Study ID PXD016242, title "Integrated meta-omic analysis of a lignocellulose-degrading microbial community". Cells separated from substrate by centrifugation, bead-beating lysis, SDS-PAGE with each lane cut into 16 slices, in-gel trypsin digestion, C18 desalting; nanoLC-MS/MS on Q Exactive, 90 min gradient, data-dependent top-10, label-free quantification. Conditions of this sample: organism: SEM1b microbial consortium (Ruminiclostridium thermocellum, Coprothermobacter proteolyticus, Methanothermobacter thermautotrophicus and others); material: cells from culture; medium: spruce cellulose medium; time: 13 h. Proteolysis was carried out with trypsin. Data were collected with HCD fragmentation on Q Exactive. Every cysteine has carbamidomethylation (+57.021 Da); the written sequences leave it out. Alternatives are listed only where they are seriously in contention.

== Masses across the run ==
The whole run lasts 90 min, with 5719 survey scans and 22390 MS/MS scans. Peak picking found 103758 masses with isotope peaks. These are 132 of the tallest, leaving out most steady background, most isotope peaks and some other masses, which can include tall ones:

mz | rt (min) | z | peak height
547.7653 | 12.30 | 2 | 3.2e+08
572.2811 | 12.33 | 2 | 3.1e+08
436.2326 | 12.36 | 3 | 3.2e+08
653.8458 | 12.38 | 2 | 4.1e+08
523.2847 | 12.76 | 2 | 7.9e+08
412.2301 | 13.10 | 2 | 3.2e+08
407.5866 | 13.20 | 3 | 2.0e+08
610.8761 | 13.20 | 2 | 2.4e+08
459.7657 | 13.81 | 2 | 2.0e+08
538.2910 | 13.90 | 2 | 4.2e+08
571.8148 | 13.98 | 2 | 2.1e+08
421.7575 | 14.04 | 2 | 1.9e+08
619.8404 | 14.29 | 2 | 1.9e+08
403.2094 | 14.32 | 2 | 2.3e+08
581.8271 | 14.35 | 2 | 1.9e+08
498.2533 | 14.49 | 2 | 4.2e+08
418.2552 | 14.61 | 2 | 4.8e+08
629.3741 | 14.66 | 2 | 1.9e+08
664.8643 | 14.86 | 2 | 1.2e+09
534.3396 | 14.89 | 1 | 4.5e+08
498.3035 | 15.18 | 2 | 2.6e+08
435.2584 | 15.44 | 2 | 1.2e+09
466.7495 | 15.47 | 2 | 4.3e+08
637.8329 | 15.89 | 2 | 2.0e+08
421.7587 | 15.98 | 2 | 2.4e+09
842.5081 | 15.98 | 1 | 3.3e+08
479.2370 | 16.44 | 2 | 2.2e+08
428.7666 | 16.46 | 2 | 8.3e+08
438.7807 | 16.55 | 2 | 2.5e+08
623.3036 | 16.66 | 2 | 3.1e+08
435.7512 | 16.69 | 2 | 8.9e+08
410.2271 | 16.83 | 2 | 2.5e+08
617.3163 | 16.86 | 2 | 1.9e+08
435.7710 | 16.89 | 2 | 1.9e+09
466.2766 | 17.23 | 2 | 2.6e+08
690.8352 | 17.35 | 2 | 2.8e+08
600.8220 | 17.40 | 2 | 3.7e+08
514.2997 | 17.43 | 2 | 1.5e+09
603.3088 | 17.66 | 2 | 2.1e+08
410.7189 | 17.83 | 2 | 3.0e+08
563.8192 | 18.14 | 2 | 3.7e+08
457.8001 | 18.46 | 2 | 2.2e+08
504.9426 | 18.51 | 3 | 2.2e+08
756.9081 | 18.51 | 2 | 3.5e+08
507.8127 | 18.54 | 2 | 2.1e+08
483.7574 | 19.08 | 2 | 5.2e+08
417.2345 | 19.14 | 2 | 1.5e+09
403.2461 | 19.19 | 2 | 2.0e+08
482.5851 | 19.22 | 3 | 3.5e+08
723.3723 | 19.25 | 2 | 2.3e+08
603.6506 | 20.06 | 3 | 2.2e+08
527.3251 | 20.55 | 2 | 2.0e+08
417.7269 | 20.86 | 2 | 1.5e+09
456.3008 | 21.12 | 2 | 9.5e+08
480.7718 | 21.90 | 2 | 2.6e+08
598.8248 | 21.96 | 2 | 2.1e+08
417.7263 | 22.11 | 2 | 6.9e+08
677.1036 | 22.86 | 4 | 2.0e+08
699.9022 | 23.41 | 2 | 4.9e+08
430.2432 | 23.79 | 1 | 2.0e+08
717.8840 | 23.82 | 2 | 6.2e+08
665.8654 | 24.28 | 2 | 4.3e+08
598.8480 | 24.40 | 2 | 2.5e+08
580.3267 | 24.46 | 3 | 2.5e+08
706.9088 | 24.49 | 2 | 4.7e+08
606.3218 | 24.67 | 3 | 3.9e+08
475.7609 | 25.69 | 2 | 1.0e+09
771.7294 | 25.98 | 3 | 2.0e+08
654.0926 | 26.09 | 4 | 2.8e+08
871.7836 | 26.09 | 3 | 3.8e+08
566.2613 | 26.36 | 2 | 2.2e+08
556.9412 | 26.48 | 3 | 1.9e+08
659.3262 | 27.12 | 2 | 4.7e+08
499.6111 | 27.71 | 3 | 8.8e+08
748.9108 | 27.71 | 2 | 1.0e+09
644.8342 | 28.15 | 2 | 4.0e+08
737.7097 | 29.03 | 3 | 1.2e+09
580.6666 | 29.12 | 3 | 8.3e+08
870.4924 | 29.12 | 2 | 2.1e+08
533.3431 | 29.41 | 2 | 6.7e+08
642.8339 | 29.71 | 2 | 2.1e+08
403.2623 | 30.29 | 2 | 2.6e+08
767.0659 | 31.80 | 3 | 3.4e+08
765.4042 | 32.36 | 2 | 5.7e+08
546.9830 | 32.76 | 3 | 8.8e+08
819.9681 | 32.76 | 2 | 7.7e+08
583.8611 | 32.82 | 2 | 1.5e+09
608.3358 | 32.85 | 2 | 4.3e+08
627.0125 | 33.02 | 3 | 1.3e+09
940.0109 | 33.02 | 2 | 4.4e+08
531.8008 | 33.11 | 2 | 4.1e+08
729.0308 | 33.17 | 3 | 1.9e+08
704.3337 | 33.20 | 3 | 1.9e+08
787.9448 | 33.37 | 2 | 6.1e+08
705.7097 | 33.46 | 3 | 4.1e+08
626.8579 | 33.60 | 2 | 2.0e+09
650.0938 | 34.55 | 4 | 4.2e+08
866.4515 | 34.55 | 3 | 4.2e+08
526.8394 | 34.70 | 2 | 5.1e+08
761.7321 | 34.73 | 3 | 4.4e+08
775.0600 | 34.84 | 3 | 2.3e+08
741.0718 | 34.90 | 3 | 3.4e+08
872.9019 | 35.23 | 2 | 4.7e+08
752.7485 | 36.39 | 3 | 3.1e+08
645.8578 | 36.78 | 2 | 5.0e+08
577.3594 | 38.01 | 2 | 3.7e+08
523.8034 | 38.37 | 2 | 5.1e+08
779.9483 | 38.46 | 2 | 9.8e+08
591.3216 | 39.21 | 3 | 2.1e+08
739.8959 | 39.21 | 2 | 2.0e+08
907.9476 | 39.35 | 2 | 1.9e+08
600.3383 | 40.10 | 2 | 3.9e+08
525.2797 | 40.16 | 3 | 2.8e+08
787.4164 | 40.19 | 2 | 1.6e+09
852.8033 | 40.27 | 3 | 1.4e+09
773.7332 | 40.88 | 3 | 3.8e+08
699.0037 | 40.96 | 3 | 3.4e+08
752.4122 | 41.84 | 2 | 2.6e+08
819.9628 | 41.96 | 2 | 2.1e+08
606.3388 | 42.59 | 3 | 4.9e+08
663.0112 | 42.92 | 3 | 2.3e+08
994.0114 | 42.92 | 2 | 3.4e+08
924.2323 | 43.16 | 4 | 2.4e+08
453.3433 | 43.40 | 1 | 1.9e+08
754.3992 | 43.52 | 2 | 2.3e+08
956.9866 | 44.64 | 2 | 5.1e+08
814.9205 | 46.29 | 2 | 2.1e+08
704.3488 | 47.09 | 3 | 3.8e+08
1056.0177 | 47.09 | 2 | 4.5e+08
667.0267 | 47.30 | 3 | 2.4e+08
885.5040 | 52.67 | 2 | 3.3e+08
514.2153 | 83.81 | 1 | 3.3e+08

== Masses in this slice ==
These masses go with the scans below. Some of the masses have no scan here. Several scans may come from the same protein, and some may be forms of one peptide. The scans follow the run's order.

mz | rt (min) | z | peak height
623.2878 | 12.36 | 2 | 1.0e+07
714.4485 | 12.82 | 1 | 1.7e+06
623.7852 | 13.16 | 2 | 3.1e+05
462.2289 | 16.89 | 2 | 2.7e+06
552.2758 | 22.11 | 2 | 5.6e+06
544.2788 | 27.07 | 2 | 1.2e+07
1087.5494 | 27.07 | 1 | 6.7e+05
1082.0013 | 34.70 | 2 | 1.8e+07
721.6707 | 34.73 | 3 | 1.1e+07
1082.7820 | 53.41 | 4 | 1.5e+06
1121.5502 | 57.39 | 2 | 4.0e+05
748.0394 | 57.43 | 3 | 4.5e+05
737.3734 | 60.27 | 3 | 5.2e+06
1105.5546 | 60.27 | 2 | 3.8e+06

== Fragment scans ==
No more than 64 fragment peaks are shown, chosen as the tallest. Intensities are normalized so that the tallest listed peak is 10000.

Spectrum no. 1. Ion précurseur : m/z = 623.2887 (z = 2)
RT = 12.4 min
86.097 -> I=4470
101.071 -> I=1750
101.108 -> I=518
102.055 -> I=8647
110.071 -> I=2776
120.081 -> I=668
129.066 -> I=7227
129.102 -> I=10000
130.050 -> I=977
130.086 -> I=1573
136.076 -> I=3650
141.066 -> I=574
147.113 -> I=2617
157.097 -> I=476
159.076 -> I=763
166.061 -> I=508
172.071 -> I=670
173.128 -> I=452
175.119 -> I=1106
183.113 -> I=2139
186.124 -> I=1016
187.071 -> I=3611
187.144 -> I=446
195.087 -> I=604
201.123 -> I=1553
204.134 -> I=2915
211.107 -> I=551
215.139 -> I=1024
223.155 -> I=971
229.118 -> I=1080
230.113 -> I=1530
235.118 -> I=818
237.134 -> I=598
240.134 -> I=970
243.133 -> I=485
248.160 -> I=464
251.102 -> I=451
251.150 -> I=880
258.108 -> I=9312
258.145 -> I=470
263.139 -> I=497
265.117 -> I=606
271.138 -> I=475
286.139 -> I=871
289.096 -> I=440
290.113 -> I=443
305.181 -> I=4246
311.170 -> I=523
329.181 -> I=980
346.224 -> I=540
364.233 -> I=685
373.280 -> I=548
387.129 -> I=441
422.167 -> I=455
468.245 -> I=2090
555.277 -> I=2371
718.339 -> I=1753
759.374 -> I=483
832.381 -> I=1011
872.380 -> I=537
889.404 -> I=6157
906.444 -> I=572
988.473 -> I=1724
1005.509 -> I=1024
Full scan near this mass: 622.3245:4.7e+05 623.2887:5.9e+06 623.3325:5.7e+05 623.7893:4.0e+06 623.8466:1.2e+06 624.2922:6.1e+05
Possible identities: {"AGEVGNYSYTGK": "99%"}
Source protein: Copper amine oxidase-like domain-containing protein (Cthe_2383, A3DI06, Acetivibrio thermocellus)
Fragment assignments: 101.07 (a2), 101.11 (imm K), 102.06 (imm E), 129.07 (b2), 129.10 (y1-H2O), 130.09 (y1-NH3), 136.08 (imm Y), 141.07 (TG-H2O internal), 147.11 (y1), 157.10 (VG internal), 159.08 (TG internal), 172.07 (GN internal), 186.12 (y2-H2O), 187.07 (GE internal), 201.12 (EV-CO internal), 204.13 (y2), 211.11 (EV-H2O internal), 229.12 (EV internal), 230.11 (a3), 251.10 (YS internal), 258.11 (b3), 265.12 (YT internal), 271.14 (VGN internal), 286.14 (GEV internal), 305.18 (y3), 422.17 (GNYS internal), 468.25 (y4), 555.28 (y5), 718.34 (y6), 832.38 (y7), 872.38 (y8-NH3), 889.40 (y8), 988.47 (y9)

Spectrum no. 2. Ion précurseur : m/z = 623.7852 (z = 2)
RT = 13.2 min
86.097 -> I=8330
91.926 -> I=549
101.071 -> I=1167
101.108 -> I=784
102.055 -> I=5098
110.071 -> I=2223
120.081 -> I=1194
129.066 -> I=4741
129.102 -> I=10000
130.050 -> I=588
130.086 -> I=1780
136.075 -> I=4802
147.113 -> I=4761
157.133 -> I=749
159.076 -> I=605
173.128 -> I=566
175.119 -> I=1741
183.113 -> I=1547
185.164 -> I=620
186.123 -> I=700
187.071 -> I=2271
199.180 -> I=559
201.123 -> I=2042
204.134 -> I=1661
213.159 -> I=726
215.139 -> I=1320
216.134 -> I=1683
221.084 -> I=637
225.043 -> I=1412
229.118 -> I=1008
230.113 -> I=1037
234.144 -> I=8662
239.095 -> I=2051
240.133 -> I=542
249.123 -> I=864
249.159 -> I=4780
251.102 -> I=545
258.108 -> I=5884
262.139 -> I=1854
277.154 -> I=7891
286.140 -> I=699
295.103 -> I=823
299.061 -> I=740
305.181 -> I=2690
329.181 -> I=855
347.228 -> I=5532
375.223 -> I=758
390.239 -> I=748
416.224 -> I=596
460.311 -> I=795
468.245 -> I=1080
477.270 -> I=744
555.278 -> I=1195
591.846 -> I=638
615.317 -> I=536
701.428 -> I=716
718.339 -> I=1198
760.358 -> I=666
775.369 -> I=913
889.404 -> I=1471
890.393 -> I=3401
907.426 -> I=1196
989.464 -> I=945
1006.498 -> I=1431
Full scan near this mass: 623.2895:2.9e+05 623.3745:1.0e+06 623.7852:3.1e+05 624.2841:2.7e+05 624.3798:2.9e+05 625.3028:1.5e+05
Relative to scan 1, this peptide measures about 0.99 Da heavier. The peaks in common include scan 1's b2, b3, y1, y2, y3, y4, y5 and y6. Moved by the same mass: that scan's y8 to 890.39, y9 to 989.46.
Possible identities: {"AGEVGN(+0.98)YSYTGK": "95%"}
Source protein: Copper amine oxidase-like domain-containing protein (Cthe_2383, A3DI06, Acetivibrio thermocellus)
Fragment assignments: 101.07 (a2), 101.11 (imm K), 102.06 (imm E), 129.07 (b2), 129.10 (y1-H2O), 130.09 (y1-NH3), 136.08 (imm Y), 147.11 (y1), 186.12 (y2-H2O), 204.13 (y2), 230.11 (a3), 258.11 (b3), 286.14 (GEV internal), 305.18 (y3), 468.25 (y4), 555.28 (y5), 718.34 (y6), 890.39 (y8), 989.46 (y9)

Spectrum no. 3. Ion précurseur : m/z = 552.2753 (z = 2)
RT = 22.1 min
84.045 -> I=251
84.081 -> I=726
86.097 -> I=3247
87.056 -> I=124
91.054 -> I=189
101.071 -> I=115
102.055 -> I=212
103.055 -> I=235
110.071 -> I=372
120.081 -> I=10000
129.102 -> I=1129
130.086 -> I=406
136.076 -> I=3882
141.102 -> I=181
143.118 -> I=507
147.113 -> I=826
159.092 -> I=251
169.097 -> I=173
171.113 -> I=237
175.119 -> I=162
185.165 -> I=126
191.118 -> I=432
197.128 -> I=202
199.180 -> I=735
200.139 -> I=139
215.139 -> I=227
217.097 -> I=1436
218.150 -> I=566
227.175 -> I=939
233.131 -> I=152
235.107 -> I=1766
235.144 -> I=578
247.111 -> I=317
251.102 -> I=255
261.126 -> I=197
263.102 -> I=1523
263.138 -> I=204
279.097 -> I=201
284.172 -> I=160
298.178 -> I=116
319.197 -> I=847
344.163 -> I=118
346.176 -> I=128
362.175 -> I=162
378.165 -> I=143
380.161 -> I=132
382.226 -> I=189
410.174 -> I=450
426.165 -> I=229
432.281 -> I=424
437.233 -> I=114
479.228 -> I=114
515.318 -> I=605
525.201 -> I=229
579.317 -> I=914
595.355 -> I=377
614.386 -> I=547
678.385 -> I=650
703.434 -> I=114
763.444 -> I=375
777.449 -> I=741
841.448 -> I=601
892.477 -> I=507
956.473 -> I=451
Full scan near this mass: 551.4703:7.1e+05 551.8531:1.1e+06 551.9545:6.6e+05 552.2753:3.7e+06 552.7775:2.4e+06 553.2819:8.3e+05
Possible identities: {"FDYVM(+15.99)ITAK": "99%"}
Source protein: Copper amine oxidase-like domain-containing protein (Cthe_2383, A3DI06, Acetivibrio thermocellus)
Fragment assignments: 84.08 (imm K-NH3), 86.10 (imm L/I), 120.08 (imm F), 129.10 (y1-H2O), 130.09 (y1-NH3), 136.08 (imm Y), 147.11 (y1), 197.13 (IT-H2O internal), 200.14 (y2-H2O), 215.14 (IT internal), 218.15 (y2), 233.13 (M(+15.99)I-CO internal), 235.11 (a2), 235.14 (YV-CO internal), 247.11 (VM(+15.99) internal), 251.10 (DY-CO internal), 261.13 (M(+15.99)I internal), 263.10 (b2), 263.14 (YV internal), 279.10 (DY internal), 319.20 (y3), 344.16 (M(+15.99)IT-H2O internal), 362.18 (M(+15.99)IT internal), 378.17 (DYV internal), 410.17 (YVM(+15.99) internal), 426.17 (b3), 432.28 (y4), 515.32 (y5-CH4SO), 525.20 (DYVM(+15.99) internal), 579.32 (y5), 614.39 (y6-CH4SO), 678.39 (y6), 777.45 (y7-CH4SO), 841.45 (y7), 892.48 (y8-CH4SO), 956.47 (y8)

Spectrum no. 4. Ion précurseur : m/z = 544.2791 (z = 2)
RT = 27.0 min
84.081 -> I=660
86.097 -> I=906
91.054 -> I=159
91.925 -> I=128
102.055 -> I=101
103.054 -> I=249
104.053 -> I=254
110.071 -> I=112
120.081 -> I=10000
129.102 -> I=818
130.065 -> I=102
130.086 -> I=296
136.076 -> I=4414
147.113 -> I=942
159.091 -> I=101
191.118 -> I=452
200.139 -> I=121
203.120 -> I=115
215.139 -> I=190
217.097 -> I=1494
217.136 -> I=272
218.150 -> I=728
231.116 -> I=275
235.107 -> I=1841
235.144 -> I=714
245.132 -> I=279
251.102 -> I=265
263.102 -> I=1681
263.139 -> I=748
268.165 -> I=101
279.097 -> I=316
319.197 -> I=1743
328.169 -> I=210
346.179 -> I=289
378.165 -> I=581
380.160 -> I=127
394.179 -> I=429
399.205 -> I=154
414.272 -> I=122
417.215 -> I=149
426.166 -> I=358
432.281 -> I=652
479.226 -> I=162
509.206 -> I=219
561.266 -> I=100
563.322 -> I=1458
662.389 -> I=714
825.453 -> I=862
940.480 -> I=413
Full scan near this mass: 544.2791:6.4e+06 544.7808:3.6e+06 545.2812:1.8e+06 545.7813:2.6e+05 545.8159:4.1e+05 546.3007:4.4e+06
Against scan 3, the neutral mass is about 15.99 Da lighter. Recurring here: that scan's b2, b3, y1, y2, y3 and y4. Moved by the same mass: scan 3's y5 to 563.32, y6 to 662.39, y7 to 825.45, y8 to 940.48.
Possible identities: {"FDYVMITAK": "99%"}
Source protein: Copper amine oxidase-like domain-containing protein (Cthe_2383, A3DI06, Acetivibrio thermocellus)
Fragment assignments: 84.08 (imm K-NH3), 86.10 (imm L/I), 104.05 (imm M), 120.08 (imm F), 129.10 (y1-H2O), 130.09 (y1-NH3), 136.08 (imm Y), 147.11 (y1), 200.14 (y2-H2O), 203.12 (VM-CO internal), 215.14 (IT internal), 217.14 (MI-CO internal), 218.15 (y2), 231.12 (VM internal), 235.11 (a2), 235.14 (YV-CO internal), 245.13 (MI internal), 251.10 (DY-CO internal), 263.10 (b2), 263.14 (YV internal), 279.10 (DY internal), 319.20 (y3), 328.17 (MIT-H2O internal), 346.18 (MIT internal), 378.17 (DYV internal), 394.18 (YVM internal), 414.27 (y4-H2O), 417.22 (MITA internal), 426.17 (b3), 432.28 (y4), 509.21 (DYVM internal), 563.32 (y5), 662.39 (y6), 825.45 (y7), 940.48 (y8)

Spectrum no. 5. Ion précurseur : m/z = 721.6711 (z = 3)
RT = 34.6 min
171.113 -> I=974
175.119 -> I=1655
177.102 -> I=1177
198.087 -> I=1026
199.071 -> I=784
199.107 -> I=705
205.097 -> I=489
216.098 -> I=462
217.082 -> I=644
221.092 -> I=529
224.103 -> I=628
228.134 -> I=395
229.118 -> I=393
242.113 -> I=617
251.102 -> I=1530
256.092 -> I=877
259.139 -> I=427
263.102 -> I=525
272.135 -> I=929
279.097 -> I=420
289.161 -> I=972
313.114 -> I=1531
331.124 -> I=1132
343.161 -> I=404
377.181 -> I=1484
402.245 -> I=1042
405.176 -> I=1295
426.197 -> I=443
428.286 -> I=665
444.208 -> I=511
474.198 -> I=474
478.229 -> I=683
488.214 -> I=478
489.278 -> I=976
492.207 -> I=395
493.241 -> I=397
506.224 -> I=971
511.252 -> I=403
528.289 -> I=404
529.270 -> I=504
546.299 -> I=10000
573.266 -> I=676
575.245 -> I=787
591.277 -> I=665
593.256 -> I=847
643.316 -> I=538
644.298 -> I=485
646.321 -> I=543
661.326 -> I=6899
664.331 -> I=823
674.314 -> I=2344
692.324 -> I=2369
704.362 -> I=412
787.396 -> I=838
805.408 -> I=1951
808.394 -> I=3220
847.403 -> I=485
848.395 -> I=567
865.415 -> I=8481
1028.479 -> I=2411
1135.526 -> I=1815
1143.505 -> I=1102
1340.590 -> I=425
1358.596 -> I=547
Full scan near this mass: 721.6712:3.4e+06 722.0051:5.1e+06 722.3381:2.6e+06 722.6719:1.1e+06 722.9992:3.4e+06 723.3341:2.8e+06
Possible identities: {"TPSGYSVIGGTDYGFDGSLNR": "99%"}
Source protein: Copper amine oxidase-like domain-containing protein (Cthe_2383, A3DI06, Acetivibrio thermocellus)
Fragment assignments: 171.11 (a2), 175.12 (y1), 177.10 (GF-CO internal), 198.09 (GGT-H2O internal), 199.07 (TD-H2O internal), 199.11 (b2), 205.10 (GF internal), 216.10 (GGT internal), 217.08 (TD internal), 221.09 (GY internal), 224.10 (PSG-H2O internal), 228.13 (LN internal), 242.11 (PSG internal), 251.10 (YS internal), 263.10 (FD internal), 272.14 (y2-NH3), 279.10 (DY internal), 289.16 (y2), 331.12 (GGTD internal), 343.16 (b4), 402.25 (y3), 405.18 (PSGY internal), 478.23 (a5), 488.21 (b5-H2O), 489.28 (y4), 492.21 (PSGYS internal), 506.22 (b5), 528.29 (y5-H2O), 529.27 (y5-NH3), 546.30 (y5), 575.25 (b6-H2O), 591.28 (PSGYSV internal), 593.26 (b6), 643.32 (y6-H2O), 644.30 (y6-NH3), 661.33 (y6), 664.33 (a7), 674.31 (b7-H2O), 692.32 (b7), 787.40 (b8-H2O), 805.41 (b8), 808.39 (y7), 847.40 (y8-H2O), 848.40 (y8-NH3), 865.42 (y8), 1028.48 (y9), 1135.53 (b12), 1143.51 (y10), 1340.59 (y13-H2O), 1358.60 (y13)

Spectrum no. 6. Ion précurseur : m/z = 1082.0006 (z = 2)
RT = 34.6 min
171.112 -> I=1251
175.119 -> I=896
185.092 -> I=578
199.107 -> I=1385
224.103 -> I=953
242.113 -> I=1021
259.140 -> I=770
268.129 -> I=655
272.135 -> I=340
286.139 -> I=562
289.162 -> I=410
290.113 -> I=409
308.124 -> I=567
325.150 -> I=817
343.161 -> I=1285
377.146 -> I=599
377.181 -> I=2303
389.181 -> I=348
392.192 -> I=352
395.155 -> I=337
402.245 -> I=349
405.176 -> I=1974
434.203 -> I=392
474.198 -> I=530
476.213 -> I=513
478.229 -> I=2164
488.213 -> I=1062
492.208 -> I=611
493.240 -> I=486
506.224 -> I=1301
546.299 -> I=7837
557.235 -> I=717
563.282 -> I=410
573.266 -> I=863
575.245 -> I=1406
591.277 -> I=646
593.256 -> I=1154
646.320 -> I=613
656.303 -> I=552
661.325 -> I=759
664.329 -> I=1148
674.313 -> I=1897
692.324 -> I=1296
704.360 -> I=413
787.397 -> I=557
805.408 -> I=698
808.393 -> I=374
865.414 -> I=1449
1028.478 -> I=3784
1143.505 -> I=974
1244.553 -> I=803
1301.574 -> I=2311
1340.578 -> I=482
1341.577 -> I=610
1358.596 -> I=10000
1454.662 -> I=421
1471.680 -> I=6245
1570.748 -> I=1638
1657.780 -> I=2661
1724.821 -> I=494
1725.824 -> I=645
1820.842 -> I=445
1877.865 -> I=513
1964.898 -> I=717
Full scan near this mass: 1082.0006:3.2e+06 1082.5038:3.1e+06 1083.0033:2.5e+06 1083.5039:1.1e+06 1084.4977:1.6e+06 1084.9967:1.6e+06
Same neutral mass as scan 5, in a different charge state and at about the same time. Recurring here: scan 5's y3, y5, y6, y7, y8, y9, y10 and y13.
Possible identities: {"TPSGYSVIGGTDYGFDGSLNR": "99%"}
Source protein: Copper amine oxidase-like domain-containing protein (Cthe_2383, A3DI06, Acetivibrio thermocellus)
Fragment assignments: 171.11 (a2), 175.12 (y1), 185.09 (PS internal), 199.11 (b2), 224.10 (PSG-H2O internal), 242.11 (PSG internal), 268.13 (b3-H2O), 272.14 (y2-NH3), 286.14 (b3), 289.16 (y2), 290.11 (SGY-H2O internal), 308.12 (SGY internal), 325.15 (b4-H2O), 343.16 (b4), 377.15 (GFDG internal), 395.16 (SGYS internal), 402.25 (y3), 405.18 (PSGY internal), 478.23 (a5), 488.21 (b5-H2O), 492.21 (PSGYS internal), 506.22 (b5), 546.30 (y5), 575.25 (b6-H2O), 591.28 (PSGYSV internal), 593.26 (b6), 661.33 (y6), 664.33 (a7), 674.31 (b7-H2O), 692.32 (b7), 787.40 (b8-H2O), 805.41 (b8), 808.39 (y7), 865.41 (y8), 1028.48 (y9), 1143.51 (y10), 1244.55 (y11), 1301.57 (y12), 1340.58 (y13-H2O), 1341.58 (y13-NH3), 1358.60 (y13), 1454.66 (y14-NH3), 1471.68 (y14), 1570.75 (y15), 1657.78 (y16), 1820.84 (y17), 1877.87 (y18), 1964.90 (y19)

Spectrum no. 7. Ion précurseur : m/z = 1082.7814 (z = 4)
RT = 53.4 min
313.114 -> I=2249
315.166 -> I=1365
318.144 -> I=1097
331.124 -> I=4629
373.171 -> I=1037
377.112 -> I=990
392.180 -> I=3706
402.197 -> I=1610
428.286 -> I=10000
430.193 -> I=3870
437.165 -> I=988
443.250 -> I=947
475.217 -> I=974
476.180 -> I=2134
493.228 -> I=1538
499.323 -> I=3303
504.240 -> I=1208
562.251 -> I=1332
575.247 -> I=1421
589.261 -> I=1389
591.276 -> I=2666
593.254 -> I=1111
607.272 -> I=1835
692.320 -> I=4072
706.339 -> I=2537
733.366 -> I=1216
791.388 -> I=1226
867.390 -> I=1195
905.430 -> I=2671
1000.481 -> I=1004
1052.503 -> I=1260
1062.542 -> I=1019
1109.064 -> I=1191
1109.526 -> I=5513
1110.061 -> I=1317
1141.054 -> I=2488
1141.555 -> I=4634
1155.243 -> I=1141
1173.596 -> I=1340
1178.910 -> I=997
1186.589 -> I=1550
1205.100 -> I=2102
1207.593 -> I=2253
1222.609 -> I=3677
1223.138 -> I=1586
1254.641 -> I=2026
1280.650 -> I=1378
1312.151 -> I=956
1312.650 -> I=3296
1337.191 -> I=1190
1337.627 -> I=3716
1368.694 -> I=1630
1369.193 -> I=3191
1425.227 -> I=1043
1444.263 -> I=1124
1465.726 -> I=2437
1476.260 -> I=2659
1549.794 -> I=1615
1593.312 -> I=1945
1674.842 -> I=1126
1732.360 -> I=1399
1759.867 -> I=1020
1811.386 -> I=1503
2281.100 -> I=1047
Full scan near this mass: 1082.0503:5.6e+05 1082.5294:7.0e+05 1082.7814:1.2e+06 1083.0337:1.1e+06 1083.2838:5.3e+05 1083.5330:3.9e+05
Possible identities: {"YIDTNVSADYSFTLLDVKPM(+15.99)TIDEIKDLGFNVTSNNEK with an M+2 precursor": "95%"}
Source protein: Copper amine oxidase-like domain-containing protein (Cthe_2383, A3DI06, Acetivibrio thermocellus)
Fragment assignments: 313.11 (DTN-H2O internal), 315.17 (TNV internal), 331.12 (DTN internal), 373.17 (y3-NH3), 392.18 (b3), 402.20 (TNVS internal), 430.19 (DTNV internal), 437.17 (SADY internal), 443.25 (TLLD internal), 475.22 (b4-H2O), 493.23 (b4), 504.24 (y4), 589.26 (b5-H2O), 591.28 (y5), 607.27 (b5), 692.32 (y6), 706.34 (b6), 733.37 (y13++), 791.39 (y7), 905.43 (y8), 1052.50 (y9), 1109.53 (y10), 1141.05 (y20++), 1141.56 (y20++ isotope), 1205.10 (y21++), 1207.59 (y32+++), 1222.61 (y11), 1254.64 (y22++), 1312.15 (y23++), 1312.65 (y23++ isotope), 1337.63 (y12), 1368.69 (y24++), 1369.19 (y24++ isotope), 1425.23 (y25++), 1465.73 (y13), 2281.10 (y20)

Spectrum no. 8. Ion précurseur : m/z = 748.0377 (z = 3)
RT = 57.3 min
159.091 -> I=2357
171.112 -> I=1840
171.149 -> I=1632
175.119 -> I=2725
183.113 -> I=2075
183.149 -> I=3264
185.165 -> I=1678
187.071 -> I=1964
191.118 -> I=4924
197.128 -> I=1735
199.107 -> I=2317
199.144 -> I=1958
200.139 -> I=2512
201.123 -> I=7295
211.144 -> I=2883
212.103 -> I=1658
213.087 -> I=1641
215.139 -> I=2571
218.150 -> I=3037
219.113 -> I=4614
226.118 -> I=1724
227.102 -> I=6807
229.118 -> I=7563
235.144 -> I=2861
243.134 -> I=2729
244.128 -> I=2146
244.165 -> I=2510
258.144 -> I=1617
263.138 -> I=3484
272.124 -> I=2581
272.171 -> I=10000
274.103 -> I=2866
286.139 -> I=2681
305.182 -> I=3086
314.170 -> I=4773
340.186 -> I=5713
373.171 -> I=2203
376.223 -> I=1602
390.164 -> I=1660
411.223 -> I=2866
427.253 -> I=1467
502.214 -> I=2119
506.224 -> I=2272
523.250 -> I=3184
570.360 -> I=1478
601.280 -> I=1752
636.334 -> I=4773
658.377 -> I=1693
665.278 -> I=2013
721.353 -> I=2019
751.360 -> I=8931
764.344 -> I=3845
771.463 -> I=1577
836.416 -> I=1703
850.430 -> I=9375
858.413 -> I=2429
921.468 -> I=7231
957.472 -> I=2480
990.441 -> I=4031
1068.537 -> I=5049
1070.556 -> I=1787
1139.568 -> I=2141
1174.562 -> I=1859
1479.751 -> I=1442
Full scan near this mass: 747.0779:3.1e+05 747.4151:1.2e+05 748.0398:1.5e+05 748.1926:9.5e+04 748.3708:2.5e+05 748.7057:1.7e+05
Possible identities: {"VESGEVYPELAFAVDIW(+31.99)GTK": "90%"}
Source protein: Copper amine oxidase-like domain-containing protein (Cthe_2383, A3DI06, Acetivibrio thermocellus)
Fragment assignments: 159.09 (imm W), 201.12 (a2), 229.12 (b2), 274.10 (ESG internal), 286.14 (GEV internal), 305.18 (y3), 314.17 (ELA internal), 340.19 (PEL internal), 373.17 (b4), 390.16 (YPE internal), 411.22 (PELA internal), 502.21 (b5), 506.22 (y4-NH3), 523.25 (y4), 601.28 (b6), 636.33 (y5), 751.36 (y6), 764.34 (b7), 850.43 (y7), 921.47 (y8), 990.44 (b9), 1068.54 (y9), 1139.57 (y10), 1174.56 (b11)

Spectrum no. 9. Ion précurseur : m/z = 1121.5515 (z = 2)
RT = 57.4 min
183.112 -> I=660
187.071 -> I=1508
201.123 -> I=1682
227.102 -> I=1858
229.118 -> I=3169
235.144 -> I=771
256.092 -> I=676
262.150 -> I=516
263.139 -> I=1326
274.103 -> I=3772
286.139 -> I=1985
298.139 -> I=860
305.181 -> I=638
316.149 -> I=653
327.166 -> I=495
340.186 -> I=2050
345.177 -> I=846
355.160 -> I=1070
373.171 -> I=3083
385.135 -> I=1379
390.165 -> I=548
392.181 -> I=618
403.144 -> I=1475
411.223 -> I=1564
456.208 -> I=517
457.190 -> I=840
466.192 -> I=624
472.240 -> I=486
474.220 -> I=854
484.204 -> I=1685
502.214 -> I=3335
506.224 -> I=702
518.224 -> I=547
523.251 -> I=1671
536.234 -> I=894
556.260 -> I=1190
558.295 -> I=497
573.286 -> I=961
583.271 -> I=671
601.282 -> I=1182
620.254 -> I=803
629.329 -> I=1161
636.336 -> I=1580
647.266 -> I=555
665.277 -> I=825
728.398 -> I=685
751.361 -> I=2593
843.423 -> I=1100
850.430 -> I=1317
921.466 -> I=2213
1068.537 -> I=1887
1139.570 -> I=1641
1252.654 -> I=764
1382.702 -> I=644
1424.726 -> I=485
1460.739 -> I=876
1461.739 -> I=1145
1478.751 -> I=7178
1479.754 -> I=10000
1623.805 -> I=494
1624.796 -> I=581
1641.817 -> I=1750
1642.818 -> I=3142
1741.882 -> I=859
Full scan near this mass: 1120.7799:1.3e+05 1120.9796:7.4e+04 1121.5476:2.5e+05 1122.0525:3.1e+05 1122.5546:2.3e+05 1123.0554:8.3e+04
Same neutral mass as scan 8, in a different charge state and at about the same time. Shared peaks include that scan's y3, y4, y5, y6, y7, y8, y9 and y10.
Possible identities: {"VESGEVYPELAFAVDIW(+31.99)GTK": "90%"}
Source protein: Copper amine oxidase-like domain-containing protein (Cthe_2383, A3DI06, Acetivibrio thermocellus)
Fragment assignments: 187.07 (GE internal), 201.12 (a2), 227.10 (PE internal), 229.12 (b2), 235.14 (VY-CO internal), 256.09 (ESG-H2O internal), 263.14 (VY internal), 274.10 (ESG internal), 286.14 (GEV internal), 298.14 (b3-H2O), 305.18 (y3), 316.15 (b3), 340.19 (PEL internal), 345.18 (a4), 355.16 (b4-H2O), 373.17 (b4), 390.17 (YPE internal), 392.18 (EVY internal), 403.14 (ESGE internal), 411.22 (PELA internal), 474.22 (a5), 484.20 (b5-H2O), 502.21 (b5), 506.22 (y4-NH3), 523.25 (y4), 558.30 (PELAF internal), 573.29 (a6), 583.27 (b6-H2O), 601.28 (b6), 629.33 (PELAFA internal), 636.34 (y5), 751.36 (y6), 850.43 (y7), 921.47 (y8), 1068.54 (y9), 1139.57 (y10), 1252.65 (y11), 1460.74 (y13-H2O), 1461.74 (y13-H2O isotope), 1478.75 (y13), 1479.75 (y13 isotope), 1623.81 (y14-H2O), 1624.80 (y14-NH3), 1641.82 (y14), 1642.82 (y14 isotope)

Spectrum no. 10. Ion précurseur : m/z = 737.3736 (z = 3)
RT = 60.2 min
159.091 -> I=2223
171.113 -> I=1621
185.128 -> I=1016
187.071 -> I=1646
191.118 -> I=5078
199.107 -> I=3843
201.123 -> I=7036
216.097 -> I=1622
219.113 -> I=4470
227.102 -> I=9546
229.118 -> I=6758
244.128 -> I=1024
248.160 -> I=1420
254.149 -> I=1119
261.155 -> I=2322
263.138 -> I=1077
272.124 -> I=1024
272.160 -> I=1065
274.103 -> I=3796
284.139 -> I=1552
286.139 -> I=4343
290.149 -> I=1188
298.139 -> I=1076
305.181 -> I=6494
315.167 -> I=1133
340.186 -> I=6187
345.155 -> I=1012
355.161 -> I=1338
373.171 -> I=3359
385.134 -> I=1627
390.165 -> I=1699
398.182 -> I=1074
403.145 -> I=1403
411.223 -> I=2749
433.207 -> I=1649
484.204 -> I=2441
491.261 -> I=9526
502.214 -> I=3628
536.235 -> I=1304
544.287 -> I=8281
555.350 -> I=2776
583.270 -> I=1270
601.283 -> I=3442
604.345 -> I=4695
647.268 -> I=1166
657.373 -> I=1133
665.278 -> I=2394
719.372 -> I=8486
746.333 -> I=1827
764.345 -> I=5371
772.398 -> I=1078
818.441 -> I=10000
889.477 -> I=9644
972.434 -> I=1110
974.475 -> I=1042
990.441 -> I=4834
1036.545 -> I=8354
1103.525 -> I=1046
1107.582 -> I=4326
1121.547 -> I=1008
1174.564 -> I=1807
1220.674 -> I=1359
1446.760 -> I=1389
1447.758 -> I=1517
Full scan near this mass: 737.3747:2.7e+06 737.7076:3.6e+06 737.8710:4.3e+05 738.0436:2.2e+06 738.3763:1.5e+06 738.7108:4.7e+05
Relative to scan 9, this peptide measures about 31.99 Da lighter. Recurring here: scan 9's b2, b4, b5, b6 and y3. Moved by the same mass: scan 9's y4 to 491.26, y5 to 604.35, y6 to 719.37, y7 to 818.44, y8 to 889.48.
Possible identities: {"VESGEVYPELAFAVDIWGTK": "99%"}
Source protein: Copper amine oxidase-like domain-containing protein (Cthe_2383, A3DI06, Acetivibrio thermocellus)
Fragment assignments: 159.09 (imm W), 171.11 (AV internal), 185.13 (LA internal), 187.07 (GE internal), 191.12 (AF-CO internal), 199.11 (PE-CO internal), 201.12 (a2), 219.11 (AF internal), 227.10 (PE internal), 229.12 (b2), 248.16 (y2), 263.14 (VY internal), 274.10 (ESG internal), 286.14 (GEV internal), 290.15 (AFA internal), 298.14 (b3-H2O), 305.18 (y3), 340.19 (PEL internal), 345.16 (WGT internal), 355.16 (b4-H2O), 373.17 (b4), 390.17 (YPE internal), 403.15 (ESGE internal), 411.22 (PELA internal), 433.21 (FAVD internal), 484.20 (b5-H2O), 491.26 (y4), 502.21 (b5), 583.27 (b6-H2O), 601.28 (b6), 604.35 (y5), 719.37 (y6), 746.33 (b7-H2O), 764.35 (b7), 818.44 (y7), 889.48 (y8), 972.43 (b9-H2O), 990.44 (b9), 1036.55 (y9), 1103.53 (b10), 1107.58 (y10), 1174.56 (b11), 1220.67 (y11), 1446.76 (y13), 1447.76 (y13 isotope)

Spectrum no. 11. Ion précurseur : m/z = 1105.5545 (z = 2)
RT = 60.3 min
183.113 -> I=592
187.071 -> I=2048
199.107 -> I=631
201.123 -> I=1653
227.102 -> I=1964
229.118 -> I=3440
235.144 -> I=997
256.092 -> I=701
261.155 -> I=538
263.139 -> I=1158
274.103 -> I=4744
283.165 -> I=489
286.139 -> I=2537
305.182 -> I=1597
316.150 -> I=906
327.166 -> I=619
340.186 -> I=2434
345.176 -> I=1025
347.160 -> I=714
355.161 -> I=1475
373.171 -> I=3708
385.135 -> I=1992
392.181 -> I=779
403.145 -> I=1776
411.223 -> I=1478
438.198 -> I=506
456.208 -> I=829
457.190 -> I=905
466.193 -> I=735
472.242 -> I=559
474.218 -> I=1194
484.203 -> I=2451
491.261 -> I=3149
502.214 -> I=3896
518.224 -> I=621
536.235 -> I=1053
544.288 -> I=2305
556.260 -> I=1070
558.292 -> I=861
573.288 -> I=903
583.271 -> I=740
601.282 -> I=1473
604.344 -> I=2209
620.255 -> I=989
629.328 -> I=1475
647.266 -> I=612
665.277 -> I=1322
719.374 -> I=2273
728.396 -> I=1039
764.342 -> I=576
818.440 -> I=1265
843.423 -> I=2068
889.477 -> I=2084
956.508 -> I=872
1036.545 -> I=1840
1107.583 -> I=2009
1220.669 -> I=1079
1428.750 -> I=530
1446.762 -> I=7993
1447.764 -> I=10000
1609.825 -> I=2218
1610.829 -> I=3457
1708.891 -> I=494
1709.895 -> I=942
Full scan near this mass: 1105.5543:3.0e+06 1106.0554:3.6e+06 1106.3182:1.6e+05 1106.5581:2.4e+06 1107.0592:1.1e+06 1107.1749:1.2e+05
Same neutral mass as scan 10, at another charge and at about the same time. Shared peaks include scan 10's y5, y6, y7, y8, y9, y10, y11 and y13.
Possible identities: {"VESGEVYPELAFAVDIWGTK": "99%"}
Source protein: Copper amine oxidase-like domain-containing protein (Cthe_2383, A3DI06, Acetivibrio thermocellus)
Fragment assignments: 187.07 (GE internal), 199.11 (PE-CO internal), 201.12 (a2), 227.10 (PE internal), 229.12 (b2), 235.14 (VY-CO internal), 256.09 (ESG-H2O internal), 263.14 (VY internal), 274.10 (ESG internal), 286.14 (GEV internal), 305.18 (y3), 316.15 (b3), 340.19 (PEL internal), 345.18 (a4), 355.16 (b4-H2O), 373.17 (b4), 392.18 (EVY internal), 403.15 (ESGE internal), 411.22 (PELA internal), 474.22 (a5), 484.20 (b5-H2O), 491.26 (y4), 502.21 (b5), 558.29 (PELAF internal), 573.29 (a6), 583.27 (b6-H2O), 601.28 (b6), 604.34 (y5), 629.33 (PELAFA internal), 719.37 (y6), 764.34 (b7), 818.44 (y7), 889.48 (y8), 1036.55 (y9), 1107.58 (y10), 1220.67 (y11), 1428.75 (y13-H2O), 1446.76 (y13), 1447.76 (y13 isotope), 1609.83 (y14), 1610.83 (y14 isotope), 1708.89 (y15), 1709.90 (y15 isotope)

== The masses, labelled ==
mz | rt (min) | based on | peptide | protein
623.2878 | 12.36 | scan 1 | AGEVGNYSYTGK | Copper amine oxidase-like domain-containing protein (A3DI06)
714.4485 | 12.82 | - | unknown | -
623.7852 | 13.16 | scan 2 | AGEVGN(+0.98)YSYTGK | Copper amine oxidase-like domain-containing protein (A3DI06)
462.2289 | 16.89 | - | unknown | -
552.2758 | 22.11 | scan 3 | FDYVM(+15.99)ITAK | Copper amine oxidase-like domain-containing protein (A3DI06)
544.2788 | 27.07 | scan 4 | FDYVMITAK | Copper amine oxidase-like domain-containing protein (A3DI06)
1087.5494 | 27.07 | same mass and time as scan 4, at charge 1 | FDYVMITAK | Copper amine oxidase-like domain-containing protein (A3DI06)
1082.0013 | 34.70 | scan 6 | TPSGYSVIGGTDYGFDGSLNR | Copper amine oxidase-like domain-containing protein (A3DI06)
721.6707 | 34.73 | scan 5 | TPSGYSVIGGTDYGFDGSLNR | Copper amine oxidase-like domain-containing protein (A3DI06)
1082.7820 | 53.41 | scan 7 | YIDTNVSADYSFTLLDVKPM(+15.99)TIDEIKDLGFNVTSNNEK with an M+2 precursor | Copper amine oxidase-like domain-containing protein (A3DI06)
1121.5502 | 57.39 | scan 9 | VESGEVYPELAFAVDIW(+31.99)GTK | Copper amine oxidase-like domain-containing protein (A3DI06)
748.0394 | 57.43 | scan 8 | VESGEVYPELAFAVDIW(+31.99)GTK | Copper amine oxidase-like domain-containing protein (A3DI06)
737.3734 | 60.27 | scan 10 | VESGEVYPELAFAVDIWGTK | Copper amine oxidase-like domain-containing protein (A3DI06)
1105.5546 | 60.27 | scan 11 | VESGEVYPELAFAVDIWGTK | Copper amine oxidase-like domain-containing protein (A3DI06)

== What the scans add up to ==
- Scans 1, 2, 3, 4, 5, 6, 7, 8, 9, 10 and 11: 5 peptides of Copper amine oxidase-like domain-containing protein (Cthe_2383, A3DI06, Acetivibrio thermocellus). These scans cover residues 148-194, 202-242 and 260-271 of its 304 residues.